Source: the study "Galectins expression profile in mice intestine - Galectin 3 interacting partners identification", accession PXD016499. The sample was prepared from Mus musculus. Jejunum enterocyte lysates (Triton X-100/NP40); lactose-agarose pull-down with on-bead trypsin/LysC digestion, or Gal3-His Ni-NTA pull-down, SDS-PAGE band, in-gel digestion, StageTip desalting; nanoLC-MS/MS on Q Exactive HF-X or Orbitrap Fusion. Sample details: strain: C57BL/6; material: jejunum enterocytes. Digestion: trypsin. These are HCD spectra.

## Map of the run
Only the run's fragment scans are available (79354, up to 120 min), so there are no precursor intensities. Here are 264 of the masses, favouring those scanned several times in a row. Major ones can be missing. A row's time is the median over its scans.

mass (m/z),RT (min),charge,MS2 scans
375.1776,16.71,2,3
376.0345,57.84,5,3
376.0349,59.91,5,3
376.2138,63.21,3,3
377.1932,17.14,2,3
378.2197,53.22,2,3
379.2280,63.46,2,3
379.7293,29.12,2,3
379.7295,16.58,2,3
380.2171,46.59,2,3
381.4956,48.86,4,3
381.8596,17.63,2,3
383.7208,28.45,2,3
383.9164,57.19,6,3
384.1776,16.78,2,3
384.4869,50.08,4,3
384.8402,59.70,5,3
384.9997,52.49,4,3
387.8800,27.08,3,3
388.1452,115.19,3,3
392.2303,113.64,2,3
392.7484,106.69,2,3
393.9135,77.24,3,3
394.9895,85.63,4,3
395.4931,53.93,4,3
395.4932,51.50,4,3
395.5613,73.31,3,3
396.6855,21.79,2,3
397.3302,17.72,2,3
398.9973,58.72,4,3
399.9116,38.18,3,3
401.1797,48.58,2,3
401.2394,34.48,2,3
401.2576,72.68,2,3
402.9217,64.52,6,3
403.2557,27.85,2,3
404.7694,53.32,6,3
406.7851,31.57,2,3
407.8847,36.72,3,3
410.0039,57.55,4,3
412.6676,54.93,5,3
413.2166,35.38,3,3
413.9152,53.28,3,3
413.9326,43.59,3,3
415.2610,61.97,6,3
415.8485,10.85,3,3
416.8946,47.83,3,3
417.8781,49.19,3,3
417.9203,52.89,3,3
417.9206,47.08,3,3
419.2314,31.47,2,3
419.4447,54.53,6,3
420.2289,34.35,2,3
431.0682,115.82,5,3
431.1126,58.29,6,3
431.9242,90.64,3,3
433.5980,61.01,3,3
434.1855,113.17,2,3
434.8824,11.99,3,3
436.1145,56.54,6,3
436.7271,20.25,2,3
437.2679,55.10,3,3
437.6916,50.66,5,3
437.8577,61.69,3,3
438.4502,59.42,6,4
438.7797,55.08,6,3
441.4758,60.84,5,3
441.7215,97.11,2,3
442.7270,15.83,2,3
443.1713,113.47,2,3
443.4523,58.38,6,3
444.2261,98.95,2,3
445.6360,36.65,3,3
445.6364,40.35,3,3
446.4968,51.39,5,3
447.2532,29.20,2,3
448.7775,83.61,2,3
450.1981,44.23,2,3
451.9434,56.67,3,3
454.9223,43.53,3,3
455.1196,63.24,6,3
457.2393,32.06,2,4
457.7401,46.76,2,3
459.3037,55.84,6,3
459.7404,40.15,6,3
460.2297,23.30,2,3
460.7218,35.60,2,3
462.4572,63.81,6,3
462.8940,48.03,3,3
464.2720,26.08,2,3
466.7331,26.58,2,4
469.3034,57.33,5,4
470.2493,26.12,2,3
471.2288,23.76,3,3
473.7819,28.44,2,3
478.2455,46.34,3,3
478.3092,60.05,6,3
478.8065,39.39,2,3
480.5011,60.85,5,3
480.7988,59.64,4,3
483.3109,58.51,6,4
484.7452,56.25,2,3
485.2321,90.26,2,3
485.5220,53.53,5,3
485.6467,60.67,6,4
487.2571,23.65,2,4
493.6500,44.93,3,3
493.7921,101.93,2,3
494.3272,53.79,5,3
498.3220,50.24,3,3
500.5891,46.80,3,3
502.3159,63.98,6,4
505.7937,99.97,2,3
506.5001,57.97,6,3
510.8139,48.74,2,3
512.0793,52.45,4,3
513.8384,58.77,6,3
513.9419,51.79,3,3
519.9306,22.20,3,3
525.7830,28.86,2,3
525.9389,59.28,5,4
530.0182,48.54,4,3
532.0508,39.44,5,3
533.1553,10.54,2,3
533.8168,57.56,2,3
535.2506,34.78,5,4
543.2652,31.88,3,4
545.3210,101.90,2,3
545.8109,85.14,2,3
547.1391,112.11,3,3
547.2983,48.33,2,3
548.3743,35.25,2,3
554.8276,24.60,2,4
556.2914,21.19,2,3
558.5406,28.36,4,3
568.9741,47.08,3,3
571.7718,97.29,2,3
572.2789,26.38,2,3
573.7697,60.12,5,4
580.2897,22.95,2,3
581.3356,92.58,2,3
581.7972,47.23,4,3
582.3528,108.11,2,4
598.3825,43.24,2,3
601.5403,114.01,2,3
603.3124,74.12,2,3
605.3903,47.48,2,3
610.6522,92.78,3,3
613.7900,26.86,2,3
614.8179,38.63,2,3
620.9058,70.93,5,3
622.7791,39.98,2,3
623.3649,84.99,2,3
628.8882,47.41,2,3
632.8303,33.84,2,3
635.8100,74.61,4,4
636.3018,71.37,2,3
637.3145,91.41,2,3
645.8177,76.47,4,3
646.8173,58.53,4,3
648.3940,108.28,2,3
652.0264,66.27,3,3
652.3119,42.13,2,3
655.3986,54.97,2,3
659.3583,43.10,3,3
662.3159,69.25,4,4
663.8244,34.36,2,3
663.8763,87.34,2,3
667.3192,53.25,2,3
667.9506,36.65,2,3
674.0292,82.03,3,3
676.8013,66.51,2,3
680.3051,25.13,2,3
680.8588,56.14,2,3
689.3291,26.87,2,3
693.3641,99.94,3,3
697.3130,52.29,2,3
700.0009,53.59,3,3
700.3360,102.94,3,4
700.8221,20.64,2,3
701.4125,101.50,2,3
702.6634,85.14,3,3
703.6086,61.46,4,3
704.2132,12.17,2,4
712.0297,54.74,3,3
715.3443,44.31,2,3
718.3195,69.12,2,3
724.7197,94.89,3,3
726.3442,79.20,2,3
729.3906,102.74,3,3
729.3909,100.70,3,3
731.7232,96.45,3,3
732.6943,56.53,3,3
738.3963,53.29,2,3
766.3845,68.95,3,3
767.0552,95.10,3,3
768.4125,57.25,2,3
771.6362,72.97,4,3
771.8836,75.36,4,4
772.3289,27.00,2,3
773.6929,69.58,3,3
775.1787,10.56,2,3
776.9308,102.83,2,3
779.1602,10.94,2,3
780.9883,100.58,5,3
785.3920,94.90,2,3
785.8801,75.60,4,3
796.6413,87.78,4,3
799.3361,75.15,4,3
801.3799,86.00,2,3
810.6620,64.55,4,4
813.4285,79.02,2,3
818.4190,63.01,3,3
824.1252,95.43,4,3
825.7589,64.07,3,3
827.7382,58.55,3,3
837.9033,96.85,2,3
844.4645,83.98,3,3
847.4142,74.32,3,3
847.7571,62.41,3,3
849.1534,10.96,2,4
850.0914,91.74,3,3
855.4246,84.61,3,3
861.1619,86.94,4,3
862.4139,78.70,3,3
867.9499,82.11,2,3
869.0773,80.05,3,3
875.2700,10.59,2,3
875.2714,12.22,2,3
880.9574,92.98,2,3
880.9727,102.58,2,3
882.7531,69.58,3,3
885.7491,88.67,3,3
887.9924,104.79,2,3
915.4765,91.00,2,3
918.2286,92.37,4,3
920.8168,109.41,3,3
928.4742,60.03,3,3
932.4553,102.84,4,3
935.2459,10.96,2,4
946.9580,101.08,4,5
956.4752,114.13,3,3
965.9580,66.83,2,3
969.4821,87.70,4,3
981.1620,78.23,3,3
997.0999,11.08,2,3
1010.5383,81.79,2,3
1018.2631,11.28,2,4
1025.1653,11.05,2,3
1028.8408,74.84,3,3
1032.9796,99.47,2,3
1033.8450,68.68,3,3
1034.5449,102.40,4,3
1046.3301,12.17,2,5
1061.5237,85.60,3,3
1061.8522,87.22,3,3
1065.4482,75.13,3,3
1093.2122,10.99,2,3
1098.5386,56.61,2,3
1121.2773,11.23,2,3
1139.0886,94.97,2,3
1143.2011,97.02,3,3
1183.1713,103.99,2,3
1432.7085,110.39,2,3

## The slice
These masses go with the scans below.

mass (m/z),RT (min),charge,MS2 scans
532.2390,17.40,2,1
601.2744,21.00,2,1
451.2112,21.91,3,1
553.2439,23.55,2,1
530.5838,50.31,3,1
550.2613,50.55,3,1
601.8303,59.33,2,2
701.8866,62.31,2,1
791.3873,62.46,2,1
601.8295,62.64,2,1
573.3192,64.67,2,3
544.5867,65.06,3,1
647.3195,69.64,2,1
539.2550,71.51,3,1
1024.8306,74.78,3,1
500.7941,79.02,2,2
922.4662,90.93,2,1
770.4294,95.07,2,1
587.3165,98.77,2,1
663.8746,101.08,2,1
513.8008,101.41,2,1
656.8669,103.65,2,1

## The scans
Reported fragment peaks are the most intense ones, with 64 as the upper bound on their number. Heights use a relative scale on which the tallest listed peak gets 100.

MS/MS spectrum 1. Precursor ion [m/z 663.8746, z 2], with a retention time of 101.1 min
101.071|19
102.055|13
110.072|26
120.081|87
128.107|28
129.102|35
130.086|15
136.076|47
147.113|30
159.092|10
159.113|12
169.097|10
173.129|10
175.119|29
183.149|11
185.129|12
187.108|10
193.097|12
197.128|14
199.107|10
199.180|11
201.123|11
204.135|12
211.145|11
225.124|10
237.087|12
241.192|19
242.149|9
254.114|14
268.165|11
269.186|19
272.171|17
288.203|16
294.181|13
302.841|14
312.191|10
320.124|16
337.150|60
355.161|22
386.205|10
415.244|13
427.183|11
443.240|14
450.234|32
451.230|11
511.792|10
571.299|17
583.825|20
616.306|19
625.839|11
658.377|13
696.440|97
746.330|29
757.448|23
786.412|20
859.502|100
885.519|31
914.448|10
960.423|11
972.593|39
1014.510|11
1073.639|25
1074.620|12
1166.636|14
Candidate peptides:
  [Acetyl]-NPTIYPLTLPR (prob. 80%)
Matched peaks: {"175.12": "y1", "272.17": "y2", "696.44": "y6", "859.50": "y7", "972.59": "y8", "1073.64": "y9", "254.11": "b2", "355.16": "b3", "237.09": "b2-NH3", "337.15": "b3-H2O", "450.23": "b4-H2O", "294.18": "int. PTI-H2O", "312.19": "int. PTI", "136.08": "imm Y"}

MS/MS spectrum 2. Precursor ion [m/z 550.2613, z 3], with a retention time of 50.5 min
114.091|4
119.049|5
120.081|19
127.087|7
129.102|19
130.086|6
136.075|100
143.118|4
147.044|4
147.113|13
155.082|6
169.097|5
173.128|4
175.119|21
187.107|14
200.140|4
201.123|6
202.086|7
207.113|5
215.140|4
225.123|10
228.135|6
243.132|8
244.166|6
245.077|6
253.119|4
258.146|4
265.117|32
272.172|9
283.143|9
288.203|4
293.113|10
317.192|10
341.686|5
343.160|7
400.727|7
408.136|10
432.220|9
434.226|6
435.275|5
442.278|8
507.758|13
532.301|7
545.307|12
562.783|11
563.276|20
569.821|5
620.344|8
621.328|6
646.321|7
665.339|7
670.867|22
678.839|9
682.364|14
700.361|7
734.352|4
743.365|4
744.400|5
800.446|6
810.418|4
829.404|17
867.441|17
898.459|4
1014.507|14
Candidate peptides:
  YEDVQFGQHLDAAR (prob. 99%)
Matched peaks: {"175.12": "y1", "317.19": "y3", "432.22": "y4", "545.31": "y5", "682.36": "y6", "341.69": "y6²⁺", "810.42": "y7", "867.44": "y8", "434.23": "y8²⁺", "1014.51": "y9", "507.76": "y9²⁺", "621.33": "y11²⁺", "678.84": "y12²⁺", "743.37": "y13²⁺", "293.11": "b2", "408.14": "b3", "665.34": "y6-NH3", "562.78": "y10-H2O²⁺", "563.28": "y10-NH3²⁺", "734.35": "y13-H2O²⁺", "265.12": "a2", "200.14": "int. VQ-CO", "228.14": "int. VQ", "245.08": "int. ED", "343.16": "int. DVQ", "120.08": "imm F", "136.08": "imm Y"}

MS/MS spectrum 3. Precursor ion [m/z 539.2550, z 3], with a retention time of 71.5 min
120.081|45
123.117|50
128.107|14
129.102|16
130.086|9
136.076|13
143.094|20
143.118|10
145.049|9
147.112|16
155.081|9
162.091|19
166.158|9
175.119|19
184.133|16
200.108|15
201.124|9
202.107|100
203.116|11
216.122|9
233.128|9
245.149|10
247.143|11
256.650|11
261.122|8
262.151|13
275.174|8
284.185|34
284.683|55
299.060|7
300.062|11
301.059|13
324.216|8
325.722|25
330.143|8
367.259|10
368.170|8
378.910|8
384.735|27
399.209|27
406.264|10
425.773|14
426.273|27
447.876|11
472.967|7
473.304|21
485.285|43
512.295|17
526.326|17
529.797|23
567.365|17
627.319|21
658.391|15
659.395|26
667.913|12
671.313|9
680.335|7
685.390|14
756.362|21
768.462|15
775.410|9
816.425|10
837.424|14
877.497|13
Candidate peptides:
  [Delta:H(2)C(2)]-TFHFDSVEDIHSR (prob. 80%)
Matched peaks: {"175.12": "y1", "262.15": "y2", "399.21": "y3", "200.11": "y3²⁺", "512.30": "y4", "256.65": "y4²⁺", "627.32": "y5", "756.36": "y6", "671.31": "y11²⁺", "447.88": "y11³⁺", "837.42": "y7-H2O", "247.14": "a2", "120.08": "imm F"}

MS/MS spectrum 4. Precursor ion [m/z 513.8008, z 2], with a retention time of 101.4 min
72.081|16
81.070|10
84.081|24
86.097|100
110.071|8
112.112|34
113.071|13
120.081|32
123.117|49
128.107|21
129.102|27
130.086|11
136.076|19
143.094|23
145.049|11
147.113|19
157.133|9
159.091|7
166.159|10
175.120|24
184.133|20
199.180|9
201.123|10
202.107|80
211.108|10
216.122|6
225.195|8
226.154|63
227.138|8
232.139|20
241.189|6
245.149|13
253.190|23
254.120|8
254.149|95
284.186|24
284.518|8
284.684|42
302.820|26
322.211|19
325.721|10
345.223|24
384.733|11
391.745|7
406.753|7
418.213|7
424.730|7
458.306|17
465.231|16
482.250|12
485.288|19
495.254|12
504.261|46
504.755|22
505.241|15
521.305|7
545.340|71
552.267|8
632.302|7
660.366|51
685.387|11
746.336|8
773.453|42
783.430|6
Candidate peptides:
  [Delta:H(2)C(2)]-LNLDSIIGR (prob. 85%)
Matched peaks: {"175.12": "y1", "232.14": "y2", "345.22": "y3", "458.31": "y4", "545.34": "y5", "660.37": "y6", "773.45": "y7", "254.15": "b2", "465.23": "b4-NH3", "552.27": "b5-NH3", "112.11": "a1", "226.15": "a2", "201.12": "int. SI", "86.10": "imm L/I"}

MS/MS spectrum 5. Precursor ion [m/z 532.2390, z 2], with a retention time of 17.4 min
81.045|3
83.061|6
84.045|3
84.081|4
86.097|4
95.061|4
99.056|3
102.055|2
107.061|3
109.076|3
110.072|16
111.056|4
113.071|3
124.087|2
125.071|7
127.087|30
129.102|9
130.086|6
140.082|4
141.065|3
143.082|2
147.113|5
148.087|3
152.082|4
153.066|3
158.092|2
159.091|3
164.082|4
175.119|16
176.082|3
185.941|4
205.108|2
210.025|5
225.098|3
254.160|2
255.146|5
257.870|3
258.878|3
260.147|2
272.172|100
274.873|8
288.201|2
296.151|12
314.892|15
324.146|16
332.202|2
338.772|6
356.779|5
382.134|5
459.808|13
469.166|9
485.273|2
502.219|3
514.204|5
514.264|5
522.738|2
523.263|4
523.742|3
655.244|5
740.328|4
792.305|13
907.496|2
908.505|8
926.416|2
Candidate peptides:
  HWSHEDPR (prob. 90%)
Matched peaks: {"175.12": "y1", "272.17": "y2", "740.33": "y6", "926.42": "y7", "324.15": "b2", "792.31": "b6", "158.09": "y1-NH3", "254.16": "y2-H2O", "255.15": "y2-NH3", "296.15": "a2", "225.10": "int. SH", "382.13": "int. HED", "469.17": "int. SHED", "84.05": "imm E-H2O", "102.06": "imm E", "110.07": "imm H", "159.09": "imm W"}

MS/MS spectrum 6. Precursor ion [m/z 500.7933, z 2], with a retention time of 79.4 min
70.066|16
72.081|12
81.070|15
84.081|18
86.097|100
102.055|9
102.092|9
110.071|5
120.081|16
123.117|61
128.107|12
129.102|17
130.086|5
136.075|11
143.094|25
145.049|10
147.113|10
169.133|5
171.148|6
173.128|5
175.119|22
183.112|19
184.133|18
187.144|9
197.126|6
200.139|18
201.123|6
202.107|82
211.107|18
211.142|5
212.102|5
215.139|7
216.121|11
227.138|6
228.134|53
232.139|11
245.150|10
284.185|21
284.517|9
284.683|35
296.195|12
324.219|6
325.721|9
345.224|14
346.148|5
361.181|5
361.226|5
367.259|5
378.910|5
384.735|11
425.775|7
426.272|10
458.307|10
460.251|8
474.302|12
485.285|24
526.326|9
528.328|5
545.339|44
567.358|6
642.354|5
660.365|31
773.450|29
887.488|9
Against scan 4, the neutral mass is about 26.01 Da lighter. The peaks in common include scan 4's y1, y2, y3, y4, y5, y6 and y7. Shifted by that mass: that scan's b2 to 228.13.
Candidate peptides:
  LNLDSIIGR (prob. 99%)
Matched peaks: {"175.12": "y1", "232.14": "y2", "345.22": "y3", "458.31": "y4", "545.34": "y5", "660.37": "y6", "773.45": "y7", "887.49": "y8", "228.13": "b2", "642.35": "y6-H2O", "211.11": "b2-NH3", "200.14": "a2", "86.10": "imm L/I"}

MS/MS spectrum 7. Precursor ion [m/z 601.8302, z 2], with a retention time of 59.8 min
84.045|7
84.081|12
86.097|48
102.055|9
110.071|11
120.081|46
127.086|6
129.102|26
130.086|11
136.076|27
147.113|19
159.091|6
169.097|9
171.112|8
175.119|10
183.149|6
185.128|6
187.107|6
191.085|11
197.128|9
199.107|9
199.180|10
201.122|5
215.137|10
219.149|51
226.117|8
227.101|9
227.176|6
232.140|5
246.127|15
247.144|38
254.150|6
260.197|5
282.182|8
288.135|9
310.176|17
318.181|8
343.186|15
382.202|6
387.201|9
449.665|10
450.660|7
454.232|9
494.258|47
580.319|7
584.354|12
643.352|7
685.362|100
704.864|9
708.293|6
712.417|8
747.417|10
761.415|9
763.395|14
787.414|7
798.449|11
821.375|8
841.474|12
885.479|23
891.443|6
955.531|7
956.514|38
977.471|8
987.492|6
Candidate peptides:
  VFASLPQVE[Carbamidomethyl]R (prob. 70%)
Matched peaks: {"175.12": "y1", "685.36": "y5", "343.19": "y5²⁺", "798.45": "y6", "885.48": "y7", "956.51": "y8", "247.14": "b2", "318.18": "b3", "387.20": "b4-H2O", "219.15": "a2", "201.12": "int. SL", "226.12": "int. PQ", "84.05": "imm Q-NH3", "86.10": "imm L/I", "120.08": "imm F"}

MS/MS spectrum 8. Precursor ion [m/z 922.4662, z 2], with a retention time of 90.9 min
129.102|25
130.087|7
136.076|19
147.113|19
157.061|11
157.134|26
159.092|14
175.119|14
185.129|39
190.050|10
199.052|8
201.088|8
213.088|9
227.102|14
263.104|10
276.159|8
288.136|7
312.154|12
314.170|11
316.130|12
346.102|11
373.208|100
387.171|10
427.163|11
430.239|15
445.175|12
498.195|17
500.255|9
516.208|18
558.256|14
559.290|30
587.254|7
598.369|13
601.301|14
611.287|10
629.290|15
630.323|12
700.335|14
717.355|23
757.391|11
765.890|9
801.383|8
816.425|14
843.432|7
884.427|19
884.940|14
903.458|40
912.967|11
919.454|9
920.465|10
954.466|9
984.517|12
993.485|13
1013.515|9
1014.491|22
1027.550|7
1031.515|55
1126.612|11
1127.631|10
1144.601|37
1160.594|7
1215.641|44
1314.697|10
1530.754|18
Candidate peptides:
  LAEWEAIQSVSAWPEK (prob. 75%)
Matched peaks: {"147.11": "y1", "276.16": "y2", "373.21": "y3", "559.29": "y4", "630.32": "y5", "717.36": "y6", "816.43": "y7", "903.46": "y8", "1031.52": "y9", "1144.60": "y10", "1215.64": "y11", "1530.75": "y13", "765.89": "y13²⁺", "185.13": "b2", "314.17": "b3", "500.26": "b4", "629.29": "b5", "700.34": "b6", "129.10": "y1-H2O", "130.09": "y1-NH3", "1013.52": "y9-H2O", "1014.49": "y9-NH3", "611.29": "b5-H2O", "157.13": "a2", "601.30": "a5", "201.09": "int. AE", "227.10": "int. PE", "288.14": "int. EW-CO", "316.13": "int. EW", "427.16": "int. EWE-H2O", "445.18": "int. EWE", "516.21": "int. AEWE", "159.09": "imm W"}

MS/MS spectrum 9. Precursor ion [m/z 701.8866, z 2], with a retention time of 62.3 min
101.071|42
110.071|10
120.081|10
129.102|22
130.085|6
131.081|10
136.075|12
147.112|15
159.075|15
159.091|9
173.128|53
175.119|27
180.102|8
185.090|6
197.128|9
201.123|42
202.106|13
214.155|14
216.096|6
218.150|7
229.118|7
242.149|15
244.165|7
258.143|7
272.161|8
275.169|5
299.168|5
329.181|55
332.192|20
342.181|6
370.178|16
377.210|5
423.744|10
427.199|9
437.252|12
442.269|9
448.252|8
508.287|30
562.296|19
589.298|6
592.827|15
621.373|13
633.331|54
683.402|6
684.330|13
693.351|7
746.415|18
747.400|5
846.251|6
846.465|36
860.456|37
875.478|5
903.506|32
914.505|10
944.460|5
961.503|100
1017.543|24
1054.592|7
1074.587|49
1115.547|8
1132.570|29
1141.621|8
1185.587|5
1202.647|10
Candidate peptides:
  SLQITNIANATTR (prob. 99%)
Matched peaks: {"175.12": "y1", "377.21": "y3", "448.25": "y4", "562.30": "y5", "633.33": "y6", "746.42": "y7", "860.46": "y8", "961.50": "y9", "1074.59": "y10", "1202.65": "y11", "201.12": "b2", "329.18": "b3", "442.27": "b4", "592.83": "y11-H2O²⁺", "173.13": "a2", "214.16": "int. LQ-CO", "216.10": "int. TN", "242.15": "int. LQ", "299.17": "int. NIA", "101.07": "imm Q"}

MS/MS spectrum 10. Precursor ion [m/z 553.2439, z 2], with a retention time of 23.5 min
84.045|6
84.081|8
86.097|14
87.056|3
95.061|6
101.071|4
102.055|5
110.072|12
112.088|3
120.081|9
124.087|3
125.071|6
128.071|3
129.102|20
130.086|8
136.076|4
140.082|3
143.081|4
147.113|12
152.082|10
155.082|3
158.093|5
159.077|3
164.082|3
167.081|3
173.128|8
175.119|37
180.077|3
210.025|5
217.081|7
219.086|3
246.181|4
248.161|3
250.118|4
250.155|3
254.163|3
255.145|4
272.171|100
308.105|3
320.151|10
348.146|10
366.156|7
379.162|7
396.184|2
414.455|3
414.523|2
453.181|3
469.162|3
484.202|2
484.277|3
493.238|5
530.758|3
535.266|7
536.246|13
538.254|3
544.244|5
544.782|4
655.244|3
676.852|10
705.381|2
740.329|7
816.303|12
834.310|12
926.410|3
Compared with scan 5, this peptide measures about 42.01 Da heavier. Shared peaks include that scan's y1, y2, y6 and y7. Moved by the same mass: scan 5's b2 to 366.16, b6 to 834.31.
Candidate peptides:
  [Acetyl]-HWSHEDPR (prob. 90%)
Matched peaks: {"175.12": "y1", "272.17": "y2", "740.33": "y6", "926.41": "y7", "180.08": "b1", "366.16": "b2", "834.31": "b6", "158.09": "y1-NH3", "254.16": "y2-H2O", "255.15": "y2-NH3", "348.15": "b2-H2O", "816.30": "b6-H2O", "152.08": "a1", "544.24": "precursor-H2O²⁺", "84.05": "imm E-H2O", "102.06": "imm E", "110.07": "imm H", "112.09": "imm R-NH3"}

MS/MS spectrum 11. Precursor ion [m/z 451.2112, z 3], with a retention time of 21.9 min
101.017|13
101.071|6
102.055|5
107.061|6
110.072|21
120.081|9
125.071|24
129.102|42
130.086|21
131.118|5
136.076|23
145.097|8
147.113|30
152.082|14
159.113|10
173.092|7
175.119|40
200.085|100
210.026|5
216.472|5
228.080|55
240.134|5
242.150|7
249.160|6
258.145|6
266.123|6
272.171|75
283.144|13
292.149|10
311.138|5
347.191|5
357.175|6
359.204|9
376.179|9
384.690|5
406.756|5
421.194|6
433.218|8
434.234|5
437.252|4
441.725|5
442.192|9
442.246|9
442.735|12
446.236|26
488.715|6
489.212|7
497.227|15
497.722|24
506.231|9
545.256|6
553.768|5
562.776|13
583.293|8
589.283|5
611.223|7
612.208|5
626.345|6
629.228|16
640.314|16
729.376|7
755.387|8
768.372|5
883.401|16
Candidate peptides: unassigned

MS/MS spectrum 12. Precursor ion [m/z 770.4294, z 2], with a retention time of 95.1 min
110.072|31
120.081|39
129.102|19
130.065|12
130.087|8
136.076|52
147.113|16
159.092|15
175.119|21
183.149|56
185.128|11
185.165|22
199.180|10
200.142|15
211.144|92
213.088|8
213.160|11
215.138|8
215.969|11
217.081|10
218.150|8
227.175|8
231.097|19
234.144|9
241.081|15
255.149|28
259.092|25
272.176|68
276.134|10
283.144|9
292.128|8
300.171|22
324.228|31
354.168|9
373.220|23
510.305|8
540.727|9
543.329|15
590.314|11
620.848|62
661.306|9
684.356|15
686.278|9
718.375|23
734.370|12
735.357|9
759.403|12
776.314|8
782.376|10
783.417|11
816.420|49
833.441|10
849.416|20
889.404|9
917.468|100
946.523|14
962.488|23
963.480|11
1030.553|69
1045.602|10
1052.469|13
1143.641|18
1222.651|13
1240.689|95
Candidate peptides:
  WLPLITGSEGLPTR (prob. 99%)
Matched peaks: {"175.12": "y1", "373.22": "y3", "543.33": "y5", "759.40": "y7", "816.42": "y8", "917.47": "y9", "1030.55": "y10", "1143.64": "y11", "1240.69": "y12", "620.85": "y12²⁺", "300.17": "b2", "510.31": "b4", "272.18": "a2", "183.15": "int. LP-CO", "199.18": "int. LI-CO", "211.14": "int. LP", "215.14": "int. IT", "217.08": "int. SE", "227.18": "int. LI", "324.23": "int. LPL", "159.09": "imm W"}

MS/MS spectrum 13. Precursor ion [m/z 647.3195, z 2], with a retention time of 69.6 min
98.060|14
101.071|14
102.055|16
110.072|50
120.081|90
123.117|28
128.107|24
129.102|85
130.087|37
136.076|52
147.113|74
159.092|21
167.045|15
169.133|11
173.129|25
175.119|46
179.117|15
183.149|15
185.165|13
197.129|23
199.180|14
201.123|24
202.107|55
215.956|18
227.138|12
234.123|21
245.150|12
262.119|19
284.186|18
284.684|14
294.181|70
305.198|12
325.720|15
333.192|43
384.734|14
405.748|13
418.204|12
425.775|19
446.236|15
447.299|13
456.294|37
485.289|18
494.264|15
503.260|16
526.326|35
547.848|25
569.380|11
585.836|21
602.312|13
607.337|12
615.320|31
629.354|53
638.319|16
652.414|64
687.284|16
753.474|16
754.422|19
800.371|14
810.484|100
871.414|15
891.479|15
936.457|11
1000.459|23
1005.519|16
Candidate peptides:
  [Acetyl]-M[Oxidation]VNHFIAEFK (prob. 65%)
Matched peaks: {"147.11": "y1", "294.18": "y2", "494.26": "y4", "607.34": "y5", "754.42": "y6", "891.48": "y7", "446.24": "y7²⁺", "1005.52": "y8", "503.26": "y8²⁺", "687.28": "b5", "800.37": "b6", "871.41": "b7", "1000.46": "b8", "129.10": "y1-H2O", "130.09": "y1-NH3", "936.46": "b8-CH4SO", "615.32": "precursor-CH4SO²⁺", "638.32": "precursor-H2O²⁺", "102.06": "imm E", "110.07": "imm H", "120.08": "imm F"}

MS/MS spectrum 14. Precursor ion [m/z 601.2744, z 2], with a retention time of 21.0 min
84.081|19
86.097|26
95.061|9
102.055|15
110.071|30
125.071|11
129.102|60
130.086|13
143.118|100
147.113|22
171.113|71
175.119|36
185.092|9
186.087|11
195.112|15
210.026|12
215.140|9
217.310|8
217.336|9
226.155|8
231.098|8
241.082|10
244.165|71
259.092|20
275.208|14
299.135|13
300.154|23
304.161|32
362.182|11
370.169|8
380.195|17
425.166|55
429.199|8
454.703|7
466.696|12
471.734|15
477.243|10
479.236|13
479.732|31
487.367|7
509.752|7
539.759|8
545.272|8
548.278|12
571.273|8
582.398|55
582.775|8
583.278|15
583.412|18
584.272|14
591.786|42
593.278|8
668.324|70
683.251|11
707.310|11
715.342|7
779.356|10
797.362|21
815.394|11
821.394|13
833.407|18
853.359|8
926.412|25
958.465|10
Candidate peptides: no confident match

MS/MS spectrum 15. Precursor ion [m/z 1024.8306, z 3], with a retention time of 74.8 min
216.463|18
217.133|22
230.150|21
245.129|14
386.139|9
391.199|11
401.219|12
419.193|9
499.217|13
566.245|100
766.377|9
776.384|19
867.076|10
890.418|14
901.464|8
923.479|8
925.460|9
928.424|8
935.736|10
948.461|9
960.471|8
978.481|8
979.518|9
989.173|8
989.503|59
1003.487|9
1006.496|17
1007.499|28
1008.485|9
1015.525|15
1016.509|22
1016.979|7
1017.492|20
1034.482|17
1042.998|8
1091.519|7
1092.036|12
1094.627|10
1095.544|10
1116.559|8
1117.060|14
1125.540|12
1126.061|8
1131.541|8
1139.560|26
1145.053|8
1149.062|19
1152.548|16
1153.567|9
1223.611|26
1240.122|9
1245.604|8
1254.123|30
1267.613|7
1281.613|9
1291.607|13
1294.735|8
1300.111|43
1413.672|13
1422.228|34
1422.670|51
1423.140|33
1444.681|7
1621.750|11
Candidate peptides:
  TKPFPWGDGNHTLFHNPHVNPLPTGYE (prob. 90%)
Matched peaks: {"566.25": "y5", "776.38": "y7", "890.42": "y8", "989.50": "y9", "1223.61": "y11", "1621.75": "y14", "1300.11": "y23²⁺", "230.15": "b2", "925.46": "b16²⁺", "1092.04": "b19²⁺", "1149.06": "b20²⁺", "1254.12": "b22²⁺", "978.48": "y17-NH3²⁺", "1291.61": "y23-NH3²⁺", "1413.67": "y25-NH3²⁺", "1245.60": "b22-NH3²⁺", "419.19": "int. PTGY"}

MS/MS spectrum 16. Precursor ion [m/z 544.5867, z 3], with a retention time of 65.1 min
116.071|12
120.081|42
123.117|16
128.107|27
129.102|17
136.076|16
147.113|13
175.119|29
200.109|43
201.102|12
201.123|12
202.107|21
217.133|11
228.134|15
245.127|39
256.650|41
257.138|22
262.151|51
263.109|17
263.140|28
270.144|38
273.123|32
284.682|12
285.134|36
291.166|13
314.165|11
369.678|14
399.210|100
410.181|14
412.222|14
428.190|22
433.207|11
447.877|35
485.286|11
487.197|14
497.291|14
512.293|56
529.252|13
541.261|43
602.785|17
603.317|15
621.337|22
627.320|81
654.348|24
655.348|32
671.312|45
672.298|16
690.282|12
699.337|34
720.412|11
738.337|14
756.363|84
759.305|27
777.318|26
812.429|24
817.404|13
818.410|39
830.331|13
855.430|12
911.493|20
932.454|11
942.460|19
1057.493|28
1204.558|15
Candidate peptides:
  [Acetyl]-TFHFDSVEDIHSR (prob. 85%)
Matched peaks: {"175.12": "y1", "262.15": "y2", "399.21": "y3", "200.11": "y3²⁺", "512.29": "y4", "256.65": "y4²⁺", "627.32": "y5", "314.17": "y5²⁺", "756.36": "y6", "855.43": "y7", "942.46": "y8", "1057.49": "y9", "529.25": "y9²⁺", "1204.56": "y10", "602.79": "y10²⁺", "671.31": "y11²⁺", "447.88": "y11³⁺", "428.19": "b3", "690.28": "b5", "777.32": "b6", "245.13": "y2-NH3", "369.68": "y6-H2O²⁺", "273.12": "b2-H2O", "410.18": "b3-H2O", "759.31": "b6-H2O", "116.07": "a1", "263.14": "a2", "257.14": "int. FH-CO", "285.13": "int. FH", "487.20": "int. HFDS", "120.08": "imm F"}

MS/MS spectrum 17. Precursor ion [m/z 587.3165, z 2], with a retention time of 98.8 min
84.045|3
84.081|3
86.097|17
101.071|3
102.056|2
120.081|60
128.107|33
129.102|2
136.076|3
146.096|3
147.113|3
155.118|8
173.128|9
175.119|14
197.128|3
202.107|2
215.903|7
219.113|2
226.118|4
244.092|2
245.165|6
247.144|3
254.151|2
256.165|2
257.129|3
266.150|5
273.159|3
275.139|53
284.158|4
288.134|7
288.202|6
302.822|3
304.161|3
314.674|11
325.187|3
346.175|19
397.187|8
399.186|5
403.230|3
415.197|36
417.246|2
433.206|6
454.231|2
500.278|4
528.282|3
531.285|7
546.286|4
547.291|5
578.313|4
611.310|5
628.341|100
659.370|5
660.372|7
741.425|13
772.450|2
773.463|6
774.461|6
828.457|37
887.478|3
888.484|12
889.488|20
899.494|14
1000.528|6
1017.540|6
Candidate peptides:
  [Formyl]-VFASLPQVER (prob. 85%)
Matched peaks: {"175.12": "y1", "304.16": "y2", "403.23": "y3", "531.29": "y4", "628.34": "y5", "314.67": "y5²⁺", "741.43": "y6", "828.46": "y7", "899.49": "y8", "275.14": "b2", "346.18": "b3", "433.21": "b4", "546.29": "b5", "611.31": "y5-NH3", "257.13": "b2-H2O", "415.20": "b4-H2O", "528.28": "b5-H2O", "247.14": "a2", "578.31": "precursor-H2O²⁺", "219.11": "int. FA", "226.12": "int. PQ", "325.19": "int. PQV", "454.23": "int. PQVE", "84.05": "imm E-H2O", "86.10": "imm L/I", "101.07": "imm Q", "102.06": "imm E", "120.08": "imm F"}

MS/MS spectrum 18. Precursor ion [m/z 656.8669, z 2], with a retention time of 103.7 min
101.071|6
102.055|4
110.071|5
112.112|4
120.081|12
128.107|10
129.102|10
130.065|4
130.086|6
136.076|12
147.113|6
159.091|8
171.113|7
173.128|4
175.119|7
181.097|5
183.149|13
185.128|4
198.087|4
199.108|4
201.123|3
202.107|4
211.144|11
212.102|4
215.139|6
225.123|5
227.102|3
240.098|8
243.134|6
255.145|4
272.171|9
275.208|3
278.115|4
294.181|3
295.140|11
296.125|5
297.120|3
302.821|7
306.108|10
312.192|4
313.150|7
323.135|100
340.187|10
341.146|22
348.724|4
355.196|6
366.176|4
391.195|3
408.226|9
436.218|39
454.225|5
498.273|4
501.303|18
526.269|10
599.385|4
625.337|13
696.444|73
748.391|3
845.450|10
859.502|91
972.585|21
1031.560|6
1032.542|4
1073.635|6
Candidate peptides:
  [Formyl]-NPTIYPLTLPR (prob. 90%)
Matched peaks: {"175.12": "y1", "272.17": "y2", "599.39": "y5", "696.44": "y6", "348.72": "y6²⁺", "859.50": "y7", "972.59": "y8", "1073.64": "y9", "240.10": "b2", "341.15": "b3", "454.23": "b4", "255.15": "y2-NH3", "323.14": "b3-H2O", "436.22": "b4-H2O", "212.10": "a2", "313.15": "a3", "171.11": "int. PT-CO", "181.10": "int. PT-H2O", "183.15": "int. PL-CO", "199.11": "int. PT", "211.14": "int. PL", "215.14": "int. TI", "294.18": "int. PTI-H2O", "312.19": "int. PTI", "136.08": "imm Y"}

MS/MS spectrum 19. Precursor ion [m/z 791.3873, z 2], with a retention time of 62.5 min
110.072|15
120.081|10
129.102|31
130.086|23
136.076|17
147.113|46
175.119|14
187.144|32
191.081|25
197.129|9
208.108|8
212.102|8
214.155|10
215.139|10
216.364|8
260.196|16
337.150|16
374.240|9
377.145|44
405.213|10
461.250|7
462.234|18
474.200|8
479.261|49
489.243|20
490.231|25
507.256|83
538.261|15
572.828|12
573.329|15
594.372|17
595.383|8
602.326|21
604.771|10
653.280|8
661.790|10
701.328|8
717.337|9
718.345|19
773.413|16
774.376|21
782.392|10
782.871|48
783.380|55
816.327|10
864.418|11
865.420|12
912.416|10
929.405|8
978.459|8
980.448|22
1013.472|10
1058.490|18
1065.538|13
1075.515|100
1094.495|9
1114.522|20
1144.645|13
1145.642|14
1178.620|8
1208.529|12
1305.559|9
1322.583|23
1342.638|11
Candidate peptides:
  KGEGLPNFDNNNIK with a sodium ion in place of a proton (+21.982 Da) (unlocalised) (prob. 90%)
Matched peaks: {"147.11": "y1", "260.20": "y2", "374.24": "y3", "602.33": "y5", "864.42": "y7", "978.46": "y8", "1075.52": "y9", "538.26": "y9²⁺", "337.15": "b3", "507.26": "b5", "718.35": "b7", "865.42": "b8", "980.45": "b9", "1094.50": "b10", "1208.53": "b11", "604.77": "b11²⁺", "1322.58": "b12", "661.79": "b12²⁺", "129.10": "y1-H2O", "130.09": "y1-NH3", "1058.49": "y9-NH3", "377.15": "b4-NH3", "489.24": "b5-H2O", "490.23": "b5-NH3", "701.33": "b7-NH3", "1305.56": "b12-NH3", "653.28": "b12-NH3²⁺", "479.26": "a5", "782.39": "precursor-H2O²⁺", "782.87": "precursor-NH3²⁺", "212.10": "int. PN", "474.20": "int. PNFD", "120.08": "imm F"}

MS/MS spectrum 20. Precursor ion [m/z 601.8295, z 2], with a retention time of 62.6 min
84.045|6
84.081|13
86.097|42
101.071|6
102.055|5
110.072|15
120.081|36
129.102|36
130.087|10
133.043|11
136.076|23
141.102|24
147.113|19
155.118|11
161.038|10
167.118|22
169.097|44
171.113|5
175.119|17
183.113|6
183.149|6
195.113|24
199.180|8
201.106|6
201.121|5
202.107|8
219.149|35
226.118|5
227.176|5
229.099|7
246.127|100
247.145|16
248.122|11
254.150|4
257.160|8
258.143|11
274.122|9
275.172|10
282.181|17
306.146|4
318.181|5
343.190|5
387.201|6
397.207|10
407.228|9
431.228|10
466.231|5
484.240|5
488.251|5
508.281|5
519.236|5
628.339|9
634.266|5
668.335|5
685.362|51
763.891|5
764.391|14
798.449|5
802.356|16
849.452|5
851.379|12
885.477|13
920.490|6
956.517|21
Candidate peptides:
  VFASLPQVE[Carbamidomethyl]R (prob. 70%)
Matched peaks: {"175.12": "y1", "685.36": "y5", "343.19": "y5²⁺", "798.45": "y6", "885.48": "y7", "956.52": "y8", "247.15": "b2", "318.18": "b3", "668.34": "y5-NH3", "387.20": "b4-H2O", "219.15": "a2", "306.15": "int. FAS", "84.05": "imm Q-NH3", "86.10": "imm L/I", "101.07": "imm Q", "120.08": "imm F"}

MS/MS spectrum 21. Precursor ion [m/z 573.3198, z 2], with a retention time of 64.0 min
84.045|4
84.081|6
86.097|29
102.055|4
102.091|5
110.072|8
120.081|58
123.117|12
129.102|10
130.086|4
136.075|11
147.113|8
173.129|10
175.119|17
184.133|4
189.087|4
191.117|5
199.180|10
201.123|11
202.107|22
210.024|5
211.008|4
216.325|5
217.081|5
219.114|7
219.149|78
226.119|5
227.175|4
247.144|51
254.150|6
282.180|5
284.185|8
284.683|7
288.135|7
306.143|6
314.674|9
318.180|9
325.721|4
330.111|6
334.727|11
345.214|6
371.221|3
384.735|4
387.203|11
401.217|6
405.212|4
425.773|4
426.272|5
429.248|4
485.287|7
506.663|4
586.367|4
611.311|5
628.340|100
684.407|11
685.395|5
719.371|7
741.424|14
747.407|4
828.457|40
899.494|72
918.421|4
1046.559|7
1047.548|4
Against scan 17, this peptide measures about 27.99 Da lighter. Recurring here: that scan's y1, y5, y5²⁺, y6, y7 and y8. Shifted by that mass: that scan's b2 to 247.14, b3 to 318.18, b4 to 405.21.
Candidate peptides:
  VFASLPQVER (prob. 99%)
Matched peaks: {"175.12": "y1", "628.34": "y5", "314.67": "y5²⁺", "741.42": "y6", "828.46": "y7", "899.49": "y8", "1046.56": "y9", "247.14": "b2", "318.18": "b3", "405.21": "b4", "611.31": "y5-NH3", "387.20": "b4-H2O", "219.15": "a2", "173.13": "int. SL-CO", "191.12": "int. FA-CO", "201.12": "int. SL", "219.11": "int. FA", "226.12": "int. PQ", "288.14": "int. FAS-H2O", "306.14": "int. FAS", "84.05": "imm E-H2O", "86.10": "imm L/I", "102.06": "imm E", "120.08": "imm F"}

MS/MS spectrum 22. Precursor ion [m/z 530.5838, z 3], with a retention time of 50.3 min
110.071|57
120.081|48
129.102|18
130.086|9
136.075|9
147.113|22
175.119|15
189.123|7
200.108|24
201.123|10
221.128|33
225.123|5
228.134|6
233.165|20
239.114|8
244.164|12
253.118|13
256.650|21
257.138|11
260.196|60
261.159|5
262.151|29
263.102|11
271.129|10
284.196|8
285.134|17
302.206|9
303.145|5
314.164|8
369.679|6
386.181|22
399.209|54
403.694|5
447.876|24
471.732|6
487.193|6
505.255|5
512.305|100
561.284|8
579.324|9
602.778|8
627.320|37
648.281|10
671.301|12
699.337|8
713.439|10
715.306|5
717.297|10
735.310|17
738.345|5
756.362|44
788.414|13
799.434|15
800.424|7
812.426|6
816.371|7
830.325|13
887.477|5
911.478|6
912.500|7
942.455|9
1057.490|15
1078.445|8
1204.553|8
Relative to scan 16, the neutral mass is about 42.01 Da lighter. Recurring here: scan 16's y5, y5²⁺, y6, y8, y9, y10, y10²⁺ and y11³⁺. Shifted by that mass: scan 16's b3 to 386.18, b5 to 648.28, b6 to 735.31.
Candidate peptides:
  TFHFDSVEDIHSR (prob. 99%)
Matched peaks: {"175.12": "y1", "262.15": "y2", "399.21": "y3", "200.11": "y3²⁺", "256.65": "y4²⁺", "627.32": "y5", "314.16": "y5²⁺", "756.36": "y6", "942.46": "y8", "471.73": "y8²⁺", "1057.49": "y9", "1204.55": "y10", "602.78": "y10²⁺", "447.88": "y11³⁺", "386.18": "b3", "648.28": "b5", "735.31": "b6", "1078.45": "b9", "738.35": "y6-H2O", "369.68": "y6-H2O²⁺", "717.30": "b6-H2O", "816.37": "b7-H2O", "221.13": "a2", "257.14": "int. FH-CO", "263.10": "int. FD", "285.13": "int. FH", "487.19": "int. HFDS", "110.07": "imm H", "120.08": "imm F"}

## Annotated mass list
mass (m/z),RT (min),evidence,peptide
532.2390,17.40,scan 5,HWSHEDPR
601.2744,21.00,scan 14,unassigned
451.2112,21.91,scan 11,unassigned
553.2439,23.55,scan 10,[Acetyl]-HWSHEDPR
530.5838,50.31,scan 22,TFHFDSVEDIHSR
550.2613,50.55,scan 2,YEDVQFGQHLDAAR
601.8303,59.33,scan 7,VFASLPQVE[Carbamidomethyl]R (uncertain)
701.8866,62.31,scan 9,SLQITNIANATTR
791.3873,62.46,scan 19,"KGEGLPNFDNNNIK plus a sodium ion in place of a proton (+21.982 Da), site not determined"
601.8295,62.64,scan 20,VFASLPQVE[Carbamidomethyl]R (uncertain)
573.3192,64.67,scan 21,VFASLPQVER
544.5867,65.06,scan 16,[Acetyl]-TFHFDSVEDIHSR
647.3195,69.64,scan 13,[Acetyl]-M[Oxidation]VNHFIAEFK (uncertain)
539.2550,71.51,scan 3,[Delta:H(2)C(2)]-TFHFDSVEDIHSR (uncertain)
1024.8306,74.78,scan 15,TKPFPWGDGNHTLFHNPHVNPLPTGYE
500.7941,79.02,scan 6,LNLDSIIGR
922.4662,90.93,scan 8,LAEWEAIQSVSAWPEK (uncertain)
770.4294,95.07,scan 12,WLPLITGSEGLPTR
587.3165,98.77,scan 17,[Formyl]-VFASLPQVER
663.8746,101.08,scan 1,[Acetyl]-NPTIYPLTLPR (uncertain)
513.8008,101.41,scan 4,[Delta:H(2)C(2)]-LNLDSIIGR
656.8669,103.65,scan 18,[Formyl]-NPTIYPLTLPR